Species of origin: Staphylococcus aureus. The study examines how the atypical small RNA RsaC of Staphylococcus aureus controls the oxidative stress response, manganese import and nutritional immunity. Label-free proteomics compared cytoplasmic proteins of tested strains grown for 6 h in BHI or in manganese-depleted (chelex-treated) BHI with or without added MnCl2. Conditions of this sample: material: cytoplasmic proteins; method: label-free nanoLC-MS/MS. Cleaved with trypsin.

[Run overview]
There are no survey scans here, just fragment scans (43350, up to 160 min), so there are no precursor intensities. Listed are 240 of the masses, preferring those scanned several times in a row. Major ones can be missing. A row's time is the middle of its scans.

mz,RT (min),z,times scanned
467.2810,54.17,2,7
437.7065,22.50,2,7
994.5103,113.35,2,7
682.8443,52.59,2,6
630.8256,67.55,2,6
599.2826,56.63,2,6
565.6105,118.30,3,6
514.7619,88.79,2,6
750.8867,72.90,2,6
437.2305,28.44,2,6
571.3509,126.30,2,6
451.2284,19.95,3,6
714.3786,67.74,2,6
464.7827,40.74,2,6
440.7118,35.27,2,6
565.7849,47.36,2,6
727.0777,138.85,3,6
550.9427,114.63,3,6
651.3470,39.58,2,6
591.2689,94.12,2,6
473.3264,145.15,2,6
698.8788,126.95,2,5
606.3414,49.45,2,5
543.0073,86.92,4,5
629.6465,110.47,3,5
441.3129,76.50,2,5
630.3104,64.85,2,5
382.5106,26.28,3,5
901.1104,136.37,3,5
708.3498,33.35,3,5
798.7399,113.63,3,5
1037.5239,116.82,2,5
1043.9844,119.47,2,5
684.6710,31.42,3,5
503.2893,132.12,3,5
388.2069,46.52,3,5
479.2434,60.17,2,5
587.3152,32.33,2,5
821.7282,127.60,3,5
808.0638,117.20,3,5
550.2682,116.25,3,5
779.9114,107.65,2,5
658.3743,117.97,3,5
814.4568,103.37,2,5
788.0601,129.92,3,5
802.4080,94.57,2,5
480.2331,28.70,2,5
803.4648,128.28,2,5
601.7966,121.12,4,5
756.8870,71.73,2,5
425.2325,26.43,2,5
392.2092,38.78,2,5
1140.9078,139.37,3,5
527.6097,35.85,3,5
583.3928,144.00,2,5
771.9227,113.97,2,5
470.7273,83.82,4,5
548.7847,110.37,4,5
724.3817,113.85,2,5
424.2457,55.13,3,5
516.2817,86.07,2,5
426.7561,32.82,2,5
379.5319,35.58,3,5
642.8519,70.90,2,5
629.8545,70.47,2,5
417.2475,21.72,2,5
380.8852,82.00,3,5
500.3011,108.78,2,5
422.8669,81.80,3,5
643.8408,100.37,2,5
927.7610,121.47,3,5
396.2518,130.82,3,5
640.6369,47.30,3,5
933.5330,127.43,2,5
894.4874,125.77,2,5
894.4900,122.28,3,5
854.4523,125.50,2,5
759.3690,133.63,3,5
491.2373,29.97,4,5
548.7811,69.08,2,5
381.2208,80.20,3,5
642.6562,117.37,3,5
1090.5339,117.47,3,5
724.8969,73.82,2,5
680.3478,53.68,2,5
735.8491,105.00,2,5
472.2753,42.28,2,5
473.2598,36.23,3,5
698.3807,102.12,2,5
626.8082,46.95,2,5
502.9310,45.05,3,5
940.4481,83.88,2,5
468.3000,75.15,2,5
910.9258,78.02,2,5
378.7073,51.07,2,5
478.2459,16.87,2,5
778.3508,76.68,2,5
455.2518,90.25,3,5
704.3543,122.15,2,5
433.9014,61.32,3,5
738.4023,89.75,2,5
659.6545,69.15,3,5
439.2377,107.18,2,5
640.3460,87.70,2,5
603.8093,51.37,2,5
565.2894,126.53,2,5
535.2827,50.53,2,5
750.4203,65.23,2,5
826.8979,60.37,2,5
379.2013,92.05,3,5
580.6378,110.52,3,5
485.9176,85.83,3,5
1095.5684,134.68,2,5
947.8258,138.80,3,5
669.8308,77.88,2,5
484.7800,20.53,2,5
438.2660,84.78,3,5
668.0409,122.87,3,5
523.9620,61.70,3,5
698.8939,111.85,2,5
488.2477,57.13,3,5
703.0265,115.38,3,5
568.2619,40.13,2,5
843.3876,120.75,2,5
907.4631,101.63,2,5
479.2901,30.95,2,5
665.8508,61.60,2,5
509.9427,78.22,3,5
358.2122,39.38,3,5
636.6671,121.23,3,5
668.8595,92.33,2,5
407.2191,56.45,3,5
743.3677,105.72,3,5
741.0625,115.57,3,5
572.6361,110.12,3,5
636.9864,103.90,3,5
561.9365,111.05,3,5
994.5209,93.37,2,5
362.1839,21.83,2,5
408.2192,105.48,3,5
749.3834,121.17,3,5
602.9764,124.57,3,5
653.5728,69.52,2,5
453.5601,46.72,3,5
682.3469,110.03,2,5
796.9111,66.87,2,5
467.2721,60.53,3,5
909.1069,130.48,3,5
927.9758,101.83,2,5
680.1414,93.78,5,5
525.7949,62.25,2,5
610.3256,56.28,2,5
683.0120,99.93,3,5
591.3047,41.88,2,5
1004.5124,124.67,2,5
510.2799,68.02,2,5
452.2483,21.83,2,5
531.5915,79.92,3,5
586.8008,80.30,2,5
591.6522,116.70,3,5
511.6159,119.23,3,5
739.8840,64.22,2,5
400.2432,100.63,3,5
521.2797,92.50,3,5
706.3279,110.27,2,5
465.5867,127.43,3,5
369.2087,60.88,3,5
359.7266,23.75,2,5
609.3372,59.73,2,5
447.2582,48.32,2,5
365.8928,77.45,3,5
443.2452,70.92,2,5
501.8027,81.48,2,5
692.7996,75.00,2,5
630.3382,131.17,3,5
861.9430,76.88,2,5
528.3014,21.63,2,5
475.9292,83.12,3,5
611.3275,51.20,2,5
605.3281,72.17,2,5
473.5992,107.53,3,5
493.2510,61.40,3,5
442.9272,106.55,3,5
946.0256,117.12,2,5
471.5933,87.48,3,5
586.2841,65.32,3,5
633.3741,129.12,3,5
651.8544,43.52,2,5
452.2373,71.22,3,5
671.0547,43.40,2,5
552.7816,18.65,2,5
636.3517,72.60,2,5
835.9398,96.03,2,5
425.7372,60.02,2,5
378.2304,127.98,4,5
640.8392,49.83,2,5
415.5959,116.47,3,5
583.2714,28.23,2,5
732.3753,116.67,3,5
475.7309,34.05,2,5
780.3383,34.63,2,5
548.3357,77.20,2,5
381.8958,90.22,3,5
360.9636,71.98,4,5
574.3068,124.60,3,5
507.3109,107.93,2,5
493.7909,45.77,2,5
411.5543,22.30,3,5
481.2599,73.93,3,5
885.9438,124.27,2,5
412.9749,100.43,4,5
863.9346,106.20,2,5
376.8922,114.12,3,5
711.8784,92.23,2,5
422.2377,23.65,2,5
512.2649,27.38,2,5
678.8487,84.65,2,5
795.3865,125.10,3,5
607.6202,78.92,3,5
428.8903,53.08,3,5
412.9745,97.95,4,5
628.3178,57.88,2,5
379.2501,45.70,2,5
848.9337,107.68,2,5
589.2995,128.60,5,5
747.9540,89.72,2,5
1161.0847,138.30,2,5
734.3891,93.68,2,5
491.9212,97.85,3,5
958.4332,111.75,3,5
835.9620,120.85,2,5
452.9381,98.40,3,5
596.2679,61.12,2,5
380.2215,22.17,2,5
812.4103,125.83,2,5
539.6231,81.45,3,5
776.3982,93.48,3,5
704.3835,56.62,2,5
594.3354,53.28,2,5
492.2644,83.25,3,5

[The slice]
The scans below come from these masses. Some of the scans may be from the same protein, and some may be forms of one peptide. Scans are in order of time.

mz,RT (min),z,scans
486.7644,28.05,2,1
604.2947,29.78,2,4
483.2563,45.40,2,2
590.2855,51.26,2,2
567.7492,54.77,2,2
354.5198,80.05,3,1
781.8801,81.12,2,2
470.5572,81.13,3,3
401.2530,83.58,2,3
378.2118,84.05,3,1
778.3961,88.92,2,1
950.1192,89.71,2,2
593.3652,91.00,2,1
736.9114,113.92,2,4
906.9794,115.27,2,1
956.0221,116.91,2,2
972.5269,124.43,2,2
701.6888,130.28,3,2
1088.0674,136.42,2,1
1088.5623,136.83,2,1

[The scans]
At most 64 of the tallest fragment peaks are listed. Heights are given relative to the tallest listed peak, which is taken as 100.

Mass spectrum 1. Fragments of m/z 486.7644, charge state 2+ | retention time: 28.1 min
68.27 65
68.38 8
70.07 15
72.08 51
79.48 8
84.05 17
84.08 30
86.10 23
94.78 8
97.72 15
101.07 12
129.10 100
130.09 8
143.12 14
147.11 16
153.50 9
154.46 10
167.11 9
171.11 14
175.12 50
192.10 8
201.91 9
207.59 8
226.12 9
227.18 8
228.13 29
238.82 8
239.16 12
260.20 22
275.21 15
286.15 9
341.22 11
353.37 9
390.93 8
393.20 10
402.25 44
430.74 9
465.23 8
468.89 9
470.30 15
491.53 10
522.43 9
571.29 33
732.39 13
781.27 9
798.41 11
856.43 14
What each peak is: -
Proposed peptide: unidentified

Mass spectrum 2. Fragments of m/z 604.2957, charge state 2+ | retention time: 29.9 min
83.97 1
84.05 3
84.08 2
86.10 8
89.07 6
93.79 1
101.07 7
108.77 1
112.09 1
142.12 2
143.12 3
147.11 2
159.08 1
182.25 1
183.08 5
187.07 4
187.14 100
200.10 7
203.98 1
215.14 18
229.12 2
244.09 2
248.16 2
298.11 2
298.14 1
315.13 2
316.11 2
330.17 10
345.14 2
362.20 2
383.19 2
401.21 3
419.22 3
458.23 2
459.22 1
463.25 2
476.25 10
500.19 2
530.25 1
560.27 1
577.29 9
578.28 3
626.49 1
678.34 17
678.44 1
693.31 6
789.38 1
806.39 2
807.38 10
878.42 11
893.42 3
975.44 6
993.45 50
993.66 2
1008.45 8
What each peak is: imm. E-18 84.05, imm. K-17 84.08, imm. L/I 86.10, y1 147.11, internal TG 159.08, internal DA 187.07, a2 187.14, b2 215.14, internal ID 229.12, y2 248.16, internal DAE-18 298.11, internal DAE 316.11, b3 330.17, y3 362.20, b4-18 383.19, b4 401.21, y4 419.22, y5-17 459.22, y5 476.25, b5 530.25, y6-17 560.27, y6 577.29, y7 678.34, y8-18 789.38, y8 807.38, y9 878.42, y10-18 975.44, y10 993.45
Proposed peptide: TIDAETTGGNTK, probability 99%

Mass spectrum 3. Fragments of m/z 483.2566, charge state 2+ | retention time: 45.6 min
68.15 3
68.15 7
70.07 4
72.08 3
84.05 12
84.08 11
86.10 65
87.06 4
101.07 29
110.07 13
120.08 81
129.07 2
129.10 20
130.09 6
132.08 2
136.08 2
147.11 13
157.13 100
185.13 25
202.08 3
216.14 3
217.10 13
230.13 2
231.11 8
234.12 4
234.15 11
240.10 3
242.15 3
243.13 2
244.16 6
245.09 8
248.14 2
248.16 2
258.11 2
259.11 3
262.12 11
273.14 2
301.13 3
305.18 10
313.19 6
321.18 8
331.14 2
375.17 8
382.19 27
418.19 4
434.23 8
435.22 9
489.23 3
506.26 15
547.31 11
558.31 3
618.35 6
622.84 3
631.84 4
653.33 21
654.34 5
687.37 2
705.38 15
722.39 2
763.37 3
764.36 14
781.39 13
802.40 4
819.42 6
What each peak is: imm. Q-17 84.05, imm. K-17 84.08, imm. L/I 86.10, imm. N 87.06, imm. Q 101.07, imm. F 120.08, y1-18 129.10, y1-17 130.09, y1 147.11, a2 157.13, b2 185.13, internal NS 202.08, y2-18 216.14, y2 234.15, internal IQ 242.15, b3 313.19, y3 321.18, y7-18(2+) 382.19, y4-17 418.19, y4 435.22, y5-17 489.23, y5 506.26, y6 653.33, y7-18 763.37, y7-17 764.36, y7 781.39
Proposed peptide: AIQFANSSK, probability 99%
Further peaks fit a co-eluting peptide: FNSAIEASK [z=2] - b2 262.12, y3 305.18, y4 434.23, y5 547.31, y6 618.35, y7 705.38, y8 819.42

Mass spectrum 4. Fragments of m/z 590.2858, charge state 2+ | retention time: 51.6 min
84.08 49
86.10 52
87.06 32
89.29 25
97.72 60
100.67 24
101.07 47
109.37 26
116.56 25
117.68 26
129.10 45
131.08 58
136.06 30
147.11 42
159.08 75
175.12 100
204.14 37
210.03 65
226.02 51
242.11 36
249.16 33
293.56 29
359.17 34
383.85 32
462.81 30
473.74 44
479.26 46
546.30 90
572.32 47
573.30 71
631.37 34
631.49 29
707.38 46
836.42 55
What each peak is: imm. K-17 84.08, imm. Q 101.07, y1-18 129.10, a2 131.08, y1 147.11, b2 159.08, y2 204.14, y8-18(2+) 473.74, y4 479.26, y6 707.38, y7 836.42
Proposed peptide: SAGQEVEFQGK, probability 99%

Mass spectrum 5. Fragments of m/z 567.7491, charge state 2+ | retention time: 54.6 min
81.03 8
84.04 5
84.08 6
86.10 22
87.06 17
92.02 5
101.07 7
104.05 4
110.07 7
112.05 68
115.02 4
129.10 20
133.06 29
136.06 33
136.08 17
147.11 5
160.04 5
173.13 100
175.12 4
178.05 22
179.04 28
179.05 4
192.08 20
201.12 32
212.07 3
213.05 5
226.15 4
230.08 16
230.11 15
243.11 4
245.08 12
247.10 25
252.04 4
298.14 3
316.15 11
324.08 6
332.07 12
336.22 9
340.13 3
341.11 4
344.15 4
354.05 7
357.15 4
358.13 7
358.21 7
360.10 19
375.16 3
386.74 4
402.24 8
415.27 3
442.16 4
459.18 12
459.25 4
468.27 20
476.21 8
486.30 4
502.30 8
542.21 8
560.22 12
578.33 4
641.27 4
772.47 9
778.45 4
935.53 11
What each peak is: imm. E-18 84.04, imm. L/I 86.10, imm. N 87.06, imm. Q 101.07, y1 133.06, a2 173.13, b2 201.12, y2-17 230.08, y2 247.10, b3-18 298.14, b3 316.15, internal TQN 344.15, y3-18 357.15, y3-17 358.13, internal DED 360.10, y3 375.16, y4-17 459.18, y4 476.21, b5-18 542.21, b5 560.22, b6-18 641.27
Proposed peptide: SIDEDVTQNN, probability 99%

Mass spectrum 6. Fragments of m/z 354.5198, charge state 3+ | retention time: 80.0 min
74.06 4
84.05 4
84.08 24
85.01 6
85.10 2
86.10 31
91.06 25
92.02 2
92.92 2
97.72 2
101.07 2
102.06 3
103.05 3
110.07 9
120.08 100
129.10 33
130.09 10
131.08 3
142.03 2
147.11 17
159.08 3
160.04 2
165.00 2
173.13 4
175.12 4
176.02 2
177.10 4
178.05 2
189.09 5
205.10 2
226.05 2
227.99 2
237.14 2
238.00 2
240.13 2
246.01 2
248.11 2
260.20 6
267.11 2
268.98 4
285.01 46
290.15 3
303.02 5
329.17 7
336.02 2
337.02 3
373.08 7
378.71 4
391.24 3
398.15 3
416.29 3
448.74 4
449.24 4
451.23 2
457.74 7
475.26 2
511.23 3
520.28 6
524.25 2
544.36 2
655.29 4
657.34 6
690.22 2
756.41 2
What each peak is: y1(2+) 74.06, imm. E-18 84.05, imm. K-17 84.08, imm. L/I 86.10, imm. E 102.06, imm. H 110.07, imm. F 120.08, y1-18 129.10, y1-17 130.09, internal GT-28 131.08, y1 147.11, internal GT 159.08, a2 177.10, b2 205.10, internal VH 237.14, y2 260.20, internal HE 267.11, y5(2+) 329.17, y6(2+) 378.71, y3 391.24, internal HEM 398.15, y8-18(2+) 448.74, y8-18(2+)+i 449.24, y8(2+) 457.74, internal HEMI 511.23, y4 520.28, y5 657.34, y6 756.41
Proposed peptide: FGTVHEMIK, probability 99%

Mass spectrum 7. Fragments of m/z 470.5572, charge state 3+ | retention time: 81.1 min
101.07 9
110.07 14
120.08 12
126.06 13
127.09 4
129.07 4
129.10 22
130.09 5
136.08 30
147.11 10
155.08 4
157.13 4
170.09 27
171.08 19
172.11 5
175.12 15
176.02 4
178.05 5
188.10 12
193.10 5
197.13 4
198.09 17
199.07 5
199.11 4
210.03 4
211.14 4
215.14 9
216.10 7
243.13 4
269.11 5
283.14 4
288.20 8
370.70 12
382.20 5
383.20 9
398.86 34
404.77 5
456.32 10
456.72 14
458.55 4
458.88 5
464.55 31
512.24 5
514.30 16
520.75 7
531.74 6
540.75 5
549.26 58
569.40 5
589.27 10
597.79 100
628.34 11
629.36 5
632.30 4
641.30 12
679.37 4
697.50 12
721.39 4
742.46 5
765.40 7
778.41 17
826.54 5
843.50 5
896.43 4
What each peak is: a1 101.07, imm. F 120.08, internal PG-28 127.09, internal PG 155.08, y1 175.12, a2 188.10, b2-18 198.09, b2-17 199.07, b2 216.10, internal PGQ 283.14, y5(2+) 370.70, y10(3+) 398.86, y7(2+) 456.72, p-18(3+) 464.55, y8-17(2+) 512.24, y8(2+) 520.75, y9-17(2+) 540.75, y9(2+) 549.26, y10-17(2+) 589.27, y10(2+) 597.79, y11-18(2+) 632.30, y11(2+) 641.30
Proposed peptide: QSPGQGDRDFFR, probability 99%

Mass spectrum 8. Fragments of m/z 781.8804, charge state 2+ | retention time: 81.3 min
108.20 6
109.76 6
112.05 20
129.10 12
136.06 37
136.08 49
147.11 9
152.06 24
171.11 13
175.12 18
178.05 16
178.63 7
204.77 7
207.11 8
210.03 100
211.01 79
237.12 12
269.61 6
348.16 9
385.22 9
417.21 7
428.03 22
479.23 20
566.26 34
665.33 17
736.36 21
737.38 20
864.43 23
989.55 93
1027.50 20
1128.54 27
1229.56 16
What each peak is: y1-18 129.10, imm. Y 136.08, y1 147.11, b2 171.11, b4-18 417.21, y5 479.23, y6 566.26, y7 665.33, y8 736.36, y9 864.43, y10 1027.50, y11 1128.54, y12 1229.56
Proposed peptide: VAYTTYQAVSGSGMK, probability 99%

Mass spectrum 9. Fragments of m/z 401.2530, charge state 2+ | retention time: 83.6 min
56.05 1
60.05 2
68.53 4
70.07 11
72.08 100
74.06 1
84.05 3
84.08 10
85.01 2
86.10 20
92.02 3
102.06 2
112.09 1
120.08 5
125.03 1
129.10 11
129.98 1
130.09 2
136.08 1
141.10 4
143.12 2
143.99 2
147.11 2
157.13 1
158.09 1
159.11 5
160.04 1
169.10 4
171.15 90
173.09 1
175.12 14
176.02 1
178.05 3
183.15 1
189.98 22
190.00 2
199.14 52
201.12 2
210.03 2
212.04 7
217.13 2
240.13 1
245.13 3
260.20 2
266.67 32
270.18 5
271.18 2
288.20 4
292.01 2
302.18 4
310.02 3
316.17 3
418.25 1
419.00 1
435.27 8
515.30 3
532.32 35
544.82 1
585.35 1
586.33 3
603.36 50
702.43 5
What each peak is: imm. P 70.07, imm. V 72.08, imm. L/I 86.10, imm. R-17 112.09, imm. F 120.08, internal AP-28 141.10, y1-17 158.09, internal AP 169.10, a2 171.15, y1 175.12, b2 199.14, internal PF-28 217.13, internal PF 245.13, y4(2+) 266.67, b3 270.18, y2-17 271.18, y2 288.20, y5(2+) 302.18, internal APF 316.17, y3-17 418.25, y3 435.27, y4-17 515.30, y4 532.32, y5-17 586.33, y5 603.36, y6 702.43
Proposed peptide: VVAPFIR, probability 99%

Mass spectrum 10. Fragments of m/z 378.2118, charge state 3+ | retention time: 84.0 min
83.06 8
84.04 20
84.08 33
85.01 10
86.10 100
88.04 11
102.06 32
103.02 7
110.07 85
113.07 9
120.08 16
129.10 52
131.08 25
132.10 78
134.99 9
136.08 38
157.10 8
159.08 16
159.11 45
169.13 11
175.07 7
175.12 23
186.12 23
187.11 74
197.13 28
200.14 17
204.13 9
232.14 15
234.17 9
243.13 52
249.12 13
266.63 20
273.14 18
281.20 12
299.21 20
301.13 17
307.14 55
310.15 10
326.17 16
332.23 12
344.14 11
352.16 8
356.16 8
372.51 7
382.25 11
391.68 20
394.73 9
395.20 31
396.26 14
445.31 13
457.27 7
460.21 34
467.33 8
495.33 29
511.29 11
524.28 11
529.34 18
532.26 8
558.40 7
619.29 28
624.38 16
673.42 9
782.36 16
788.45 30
What each peak is: imm. K-17 84.08, imm. L/I 86.10, imm. D 88.04, y1-18 129.10, a2 131.08, b2 159.08, y2-18 186.12, y2-17 187.11, y2 204.13, internal LKG 299.21, y3 332.23, internal DDL 344.14, y7(2+) 394.73, y4 445.31, y5 558.40, y6 673.42, y7 788.45
Proposed peptide: ASSVDDLLKGK, probability 99%

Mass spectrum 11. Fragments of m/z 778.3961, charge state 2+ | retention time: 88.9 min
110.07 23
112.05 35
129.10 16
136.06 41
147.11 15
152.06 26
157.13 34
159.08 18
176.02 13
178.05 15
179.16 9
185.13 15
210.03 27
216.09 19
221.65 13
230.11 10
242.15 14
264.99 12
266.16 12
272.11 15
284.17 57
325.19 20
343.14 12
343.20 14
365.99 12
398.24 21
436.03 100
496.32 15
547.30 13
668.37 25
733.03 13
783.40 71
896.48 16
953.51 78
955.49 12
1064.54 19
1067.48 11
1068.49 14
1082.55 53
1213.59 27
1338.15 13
What each peak is: imm. H 110.07, y1-18 129.10, y1 147.11, a2 157.13, internal GT 159.08, b2 185.13, internal AGT 230.11, b3 242.15, y2-18 266.16, y2 284.17, b4-18 325.19, b4 343.20, y4 496.32, y6 668.37, y7 783.40, y8 896.48, y9 953.51, y10-18 1064.54, y10 1082.55, y11 1213.59
Proposed peptide: LAGTMEGLN(+0.98)GDVIHK, probability 99%

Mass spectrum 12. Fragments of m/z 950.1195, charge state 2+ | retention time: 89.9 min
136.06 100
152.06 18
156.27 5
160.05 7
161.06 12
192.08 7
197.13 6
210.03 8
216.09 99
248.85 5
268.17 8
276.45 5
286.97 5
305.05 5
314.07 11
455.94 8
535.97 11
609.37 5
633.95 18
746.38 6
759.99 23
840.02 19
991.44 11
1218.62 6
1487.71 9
What each peak is: -
Proposed peptide: not identified

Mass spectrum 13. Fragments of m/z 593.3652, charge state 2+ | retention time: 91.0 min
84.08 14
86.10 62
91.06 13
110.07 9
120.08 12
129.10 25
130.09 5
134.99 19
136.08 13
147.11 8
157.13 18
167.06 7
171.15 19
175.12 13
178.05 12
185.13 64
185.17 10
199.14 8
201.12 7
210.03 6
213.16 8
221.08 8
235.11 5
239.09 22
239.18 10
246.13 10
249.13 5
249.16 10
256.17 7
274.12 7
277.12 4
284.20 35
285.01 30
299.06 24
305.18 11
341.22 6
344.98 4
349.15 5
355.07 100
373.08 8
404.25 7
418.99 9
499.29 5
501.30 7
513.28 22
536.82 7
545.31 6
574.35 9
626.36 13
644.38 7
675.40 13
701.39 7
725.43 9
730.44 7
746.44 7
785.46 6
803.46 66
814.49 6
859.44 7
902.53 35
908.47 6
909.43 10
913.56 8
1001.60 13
What each peak is: imm. K-17 84.08, imm. L/I 86.10, y1-18 129.10, y1-17 130.09, y1 147.11, a2 157.13, b2 185.13, internal VVG 256.17, b3 284.20, y3 305.18, y4 404.25, y11(2+) 501.30, y12(2+) 536.82, y6 574.35, y7 675.40, y8 746.44, y9 803.46, y10 902.53, y11 1001.60
Proposed peptide: LAVVGATGLVGTK, probability 99%

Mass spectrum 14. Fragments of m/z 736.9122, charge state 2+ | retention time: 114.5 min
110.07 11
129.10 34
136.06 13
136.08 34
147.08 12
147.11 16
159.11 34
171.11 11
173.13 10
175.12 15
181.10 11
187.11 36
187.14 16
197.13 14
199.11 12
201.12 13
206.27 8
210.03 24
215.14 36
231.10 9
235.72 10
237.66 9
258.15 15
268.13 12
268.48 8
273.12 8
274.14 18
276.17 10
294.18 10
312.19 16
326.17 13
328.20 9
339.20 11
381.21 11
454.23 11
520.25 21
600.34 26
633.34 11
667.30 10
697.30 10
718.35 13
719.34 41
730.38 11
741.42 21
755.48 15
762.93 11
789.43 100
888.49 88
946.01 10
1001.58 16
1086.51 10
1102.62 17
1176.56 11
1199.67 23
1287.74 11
What each peak is: y1-18 129.10, y1 147.11, a2 159.11, internal PT-28 171.11, internal PT-18 181.10, b2 187.11, internal TI-28 187.14, internal TI-18 197.13, internal PT 199.11, internal TI 215.14, y2-17 258.15, b3 274.14, internal PTI 312.19, b5-18 454.23, y4 520.25, y11(2+) 600.34, y5 633.34, b8 741.42, y7 789.43, y8 888.49, y9 1001.58, y10 1102.62, y11 1199.67
Proposed peptide: SVSPTIVGVINMQK, probability 99%

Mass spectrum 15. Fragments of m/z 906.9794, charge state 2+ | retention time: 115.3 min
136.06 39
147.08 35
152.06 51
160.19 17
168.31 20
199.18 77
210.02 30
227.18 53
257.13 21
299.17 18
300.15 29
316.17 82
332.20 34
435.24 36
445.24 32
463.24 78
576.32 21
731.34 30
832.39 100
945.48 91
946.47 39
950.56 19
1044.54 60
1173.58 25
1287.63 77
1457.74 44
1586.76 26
What each peak is: a2 199.18, b2 227.18, internal IEG 300.15, y6 731.34, y7 832.39, y8 945.48, y9 1044.54, y10 1173.58, y11 1287.63, y13 1457.74, y14 1586.76
Proposed peptide: IIEGLNEVLTNDNNVR, probability 99%

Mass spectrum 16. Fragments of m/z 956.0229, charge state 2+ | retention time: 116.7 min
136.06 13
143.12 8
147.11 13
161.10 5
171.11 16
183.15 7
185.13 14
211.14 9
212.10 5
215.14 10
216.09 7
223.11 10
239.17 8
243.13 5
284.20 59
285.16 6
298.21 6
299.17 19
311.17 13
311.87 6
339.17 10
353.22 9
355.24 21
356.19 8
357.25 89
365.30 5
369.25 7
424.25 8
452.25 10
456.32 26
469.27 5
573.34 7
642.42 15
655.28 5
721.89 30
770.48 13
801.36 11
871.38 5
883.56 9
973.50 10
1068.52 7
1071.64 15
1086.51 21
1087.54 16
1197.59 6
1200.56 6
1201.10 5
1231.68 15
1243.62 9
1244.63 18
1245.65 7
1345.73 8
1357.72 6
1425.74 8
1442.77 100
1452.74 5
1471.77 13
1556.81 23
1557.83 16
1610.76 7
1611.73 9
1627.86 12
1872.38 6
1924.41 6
What each peak is: a2 143.12, y1 147.11, b2 171.11, internal PL-28 183.15, internal PL 211.14, internal NP 212.10, internal TI 215.14, b3 284.20, internal IAN 299.17, b4 355.24, y3 357.25, b5-17 452.25, y4 456.32, b5 469.27, y6 642.42, y13(2+) 721.89, y7 770.48, y8 883.56, y10 1071.64, y11 1231.68, y12 1345.73, y13-17 1425.74, y13 1442.77, y14 1556.81, y15 1627.86
Proposed peptide: GIIANPNC(+57.02)STIQSVVPLK, probability 99%
Further peaks fit a co-eluting peptide: AIIAANLGVNPTSDGEVIR [z=2] - b2 185.13, b3 298.21, b4 369.25, y5 573.34, y9 973.50, y10 1087.54, y12 1243.62

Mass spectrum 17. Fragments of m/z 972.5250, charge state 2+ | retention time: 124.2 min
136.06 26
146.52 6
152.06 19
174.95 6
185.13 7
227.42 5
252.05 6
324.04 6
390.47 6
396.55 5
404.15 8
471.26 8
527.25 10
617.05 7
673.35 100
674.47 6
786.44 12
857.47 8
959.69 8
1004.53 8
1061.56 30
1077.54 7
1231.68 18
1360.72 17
What each peak is: b2 185.13, y4-18 471.26, internal PSNEV 527.25, y6 673.35, y7 786.44, y8 857.47, y9 1004.53, y10 1061.56, y12 1231.68, y13 1360.72
Proposed peptide: IAATQVEGIGFAIPSNEVK, probability 90%

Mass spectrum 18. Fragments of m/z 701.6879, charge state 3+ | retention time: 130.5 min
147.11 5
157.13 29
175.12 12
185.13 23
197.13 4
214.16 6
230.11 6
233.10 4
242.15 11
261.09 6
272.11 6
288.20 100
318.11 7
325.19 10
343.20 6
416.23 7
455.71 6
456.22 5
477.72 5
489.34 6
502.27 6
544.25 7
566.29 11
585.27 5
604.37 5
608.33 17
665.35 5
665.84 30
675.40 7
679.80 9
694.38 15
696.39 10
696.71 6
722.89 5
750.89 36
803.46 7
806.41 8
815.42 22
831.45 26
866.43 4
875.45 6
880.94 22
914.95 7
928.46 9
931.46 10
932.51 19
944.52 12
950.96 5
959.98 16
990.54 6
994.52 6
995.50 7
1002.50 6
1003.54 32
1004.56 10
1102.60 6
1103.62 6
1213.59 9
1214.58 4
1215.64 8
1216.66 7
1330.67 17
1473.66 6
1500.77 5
Relative to scan 11, this peptide measures about 547.26 Da heavier. Shared peaks include that scan's b2, b3 and b4. Moved by the same mass: scan 11's y1 to 694.38 (y5 here), y2 to 831.45 (y6 here), y6 to 1215.64 (y10 here), y7 to 1330.67 (y11 here), y9 to 1500.77 (y13 here).
What each peak is: a2 157.13, y1 175.12, b2 185.13, a3 214.16, internal AGT 230.11, internal TM 233.10, b3 242.15, internal ME 261.09, y2 288.20, internal MEG 318.11, b4-18 325.19, b4 343.20, y6(2+) 416.23, b5-18 456.22, internal HKYD 544.25, y4 566.29, b6-18 585.27, y10(2+) 608.33, y11(2+) 665.84, y5 694.38, y13(2+) 750.89, y14-18(2+) 806.41, y14(2+) 815.42, y6 831.45, y15(2+) 880.94, y16(2+) 931.46, y7 944.52, y17-18(2+) 950.96, y17(2+) 959.98, y18(2+) 995.50, y10 1215.64, y11 1330.67, y13 1500.77
Proposed peptide: LAGTMEGLN(+0.98)GDVIHKYDIR, probability 99%

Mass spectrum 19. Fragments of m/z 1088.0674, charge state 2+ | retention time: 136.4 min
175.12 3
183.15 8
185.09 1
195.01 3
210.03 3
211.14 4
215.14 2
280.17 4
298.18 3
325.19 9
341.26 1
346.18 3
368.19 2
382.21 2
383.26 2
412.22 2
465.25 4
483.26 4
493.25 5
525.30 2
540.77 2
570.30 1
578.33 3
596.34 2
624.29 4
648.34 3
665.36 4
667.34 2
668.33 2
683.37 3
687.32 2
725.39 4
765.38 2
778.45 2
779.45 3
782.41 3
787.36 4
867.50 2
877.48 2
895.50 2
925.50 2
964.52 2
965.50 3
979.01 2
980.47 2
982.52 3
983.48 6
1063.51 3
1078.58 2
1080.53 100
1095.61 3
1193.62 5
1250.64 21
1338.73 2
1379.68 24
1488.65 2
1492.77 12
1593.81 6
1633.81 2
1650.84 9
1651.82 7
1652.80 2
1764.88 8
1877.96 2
What each peak is: y1 175.12, internal PI-28 183.15, internal SP 185.09, internal PI 211.14, internal TI 215.14, b3-18 280.17, b3 298.18, internal PIN 325.19, y4 346.18, internal PING 382.21, internal SPIN 412.22, internal PINGT 483.26, y5 493.25, b5 525.30, y10(2+) 540.77, internal PINGTI 596.34, y6 624.29, b7-18 665.36, b7 683.37, b8-18 778.45, y7 787.36, b9 925.50, b10-18 964.52, b10-17 965.50, y19-18(2+) 979.01, b10 982.52, y9 983.48, y10-17 1063.51, b11-17 1078.58, y10 1080.53, b11 1095.61, y11 1193.62, y12 1250.64, y13 1379.68, y14 1492.77, y15 1593.81, y16-17 1633.81, y16 1650.84, y17 1764.88, y18 1877.96
Proposed peptide: ISPINGTIEGLPPVYMFGGGR, probability 99%

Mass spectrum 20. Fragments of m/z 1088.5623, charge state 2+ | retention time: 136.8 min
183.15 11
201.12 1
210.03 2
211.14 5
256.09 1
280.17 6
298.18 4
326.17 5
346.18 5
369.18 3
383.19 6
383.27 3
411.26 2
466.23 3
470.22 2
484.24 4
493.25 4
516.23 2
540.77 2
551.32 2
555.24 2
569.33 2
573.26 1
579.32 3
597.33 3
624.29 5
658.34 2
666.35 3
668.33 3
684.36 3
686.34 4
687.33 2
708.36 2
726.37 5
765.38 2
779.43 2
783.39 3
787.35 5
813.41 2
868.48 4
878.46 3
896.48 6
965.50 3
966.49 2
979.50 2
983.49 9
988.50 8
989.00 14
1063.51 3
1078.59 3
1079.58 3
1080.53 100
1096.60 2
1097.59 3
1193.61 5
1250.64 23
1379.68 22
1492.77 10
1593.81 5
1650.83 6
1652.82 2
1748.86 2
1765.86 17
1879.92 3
Compared with scan 19, the neutral mass is about 0.99 Da heavier. Shared peaks include that scan's y10, y10(2+), y11, y12, y13, y14, y15 and y16. Moved by the same mass: that scan's b7 to 684.36, b11 to 1096.60, y17 to 1765.86.
What each peak is: internal PI-28 183.15, b2 201.12, internal PI 211.14, b3-18 280.17, b3 298.18, internal PIN(+0.98) 326.17, y4 346.18, internal PIN(+0.98)G 383.19, a4 383.27, b4 411.26, internal PIN(+0.98)GT 484.24, y5 493.25, y10(2+) 540.77, internal PIN(+0.98)GTI 597.33, y6 624.29, b7-18 666.35, b7 684.36, b8-18 779.43, y7 787.35, b10-18 965.50, b10-17 966.49, y19-18(2+) 979.50, y19(2+) 988.50, y19(2+)+i 989.00, y10-17 1063.51, b11-18 1078.59, y10 1080.53, b11 1096.60, b11+i 1097.59, y11 1193.61, y12 1250.64, y13 1379.68, y14 1492.77, y15 1593.81, y16 1650.83, y17 1765.86
Proposed peptide: ISPIN(+0.98)GTIEGLPPVYMFGGGR, probability 99%

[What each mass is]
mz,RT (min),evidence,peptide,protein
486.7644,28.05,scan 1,not assigned,-
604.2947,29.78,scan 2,TIDAETTGGNTK,degP
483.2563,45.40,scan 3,AIQFANSSK,degP
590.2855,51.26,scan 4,SAGQEVEFQGK,asd
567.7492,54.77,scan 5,SIDEDVTQNN,Alpha/beta hydrolase (A0A641A7B0)
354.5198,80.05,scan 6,FGTVHEMIK,degP
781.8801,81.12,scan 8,VAYTTYQAVSGSGMK,asd
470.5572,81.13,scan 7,QSPGQGDRDFFR,degP
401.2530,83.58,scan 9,VVAPFIR,luxS
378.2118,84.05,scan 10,ASSVDDLLKGK,degP
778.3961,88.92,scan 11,LAGTMEGLN(+0.98)GDVIHK,luxS
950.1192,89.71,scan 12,not assigned,-
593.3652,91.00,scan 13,LAVVGATGLVGTK,asd
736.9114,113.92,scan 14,SVSPTIVGVINMQK,degP
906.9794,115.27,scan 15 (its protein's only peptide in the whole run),IIEGLNEVLTNDNNVR,nfo (rests on one peptide)
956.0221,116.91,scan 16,GIIANPNC(+57.02)STIQSVVPLK,asd
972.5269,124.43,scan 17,IAATQVEGIGFAIPSNEVK,degP
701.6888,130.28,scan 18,LAGTMEGLN(+0.98)GDVIHKYDIR,luxS
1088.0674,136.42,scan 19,ISPINGTIEGLPPVYMFGGGR,Alpha/beta hydrolase (A0A641A7B0)
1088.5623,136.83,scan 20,ISPIN(+0.98)GTIEGLPPVYMFGGGR,Alpha/beta hydrolase (A0A641A7B0)

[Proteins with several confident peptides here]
- Scans 2, 3, 6, 7, 10, 14 and 17: 7 peptides of Serine protease HtrA-like (degP, A0A811I6S9). These scans cover residues 82-115, 188-196, 229-240, 274-292 and 413-424 of its 424 residues.
- Scans 4, 8, 13 and 16: 4 peptides of Aspartate-semialdehyde dehydrogenase (asd, A0A5S9I481). These scans cover residues 4-16, 39-49, 119-136 and 147-161 of its 329 residues.
- Scans 5, 19 and 20: 2 peptides of Alpha/beta hydrolase (D7S40_08580, A0A641A7B0). These scans cover residues 226-246 and 297-306 of its 306 residues.
- Scans 9, 11 and 18: 3 peptides of S-ribosylhomocysteine lyase (luxS, P65329). These scans cover residues 16-41 of its 156 residues.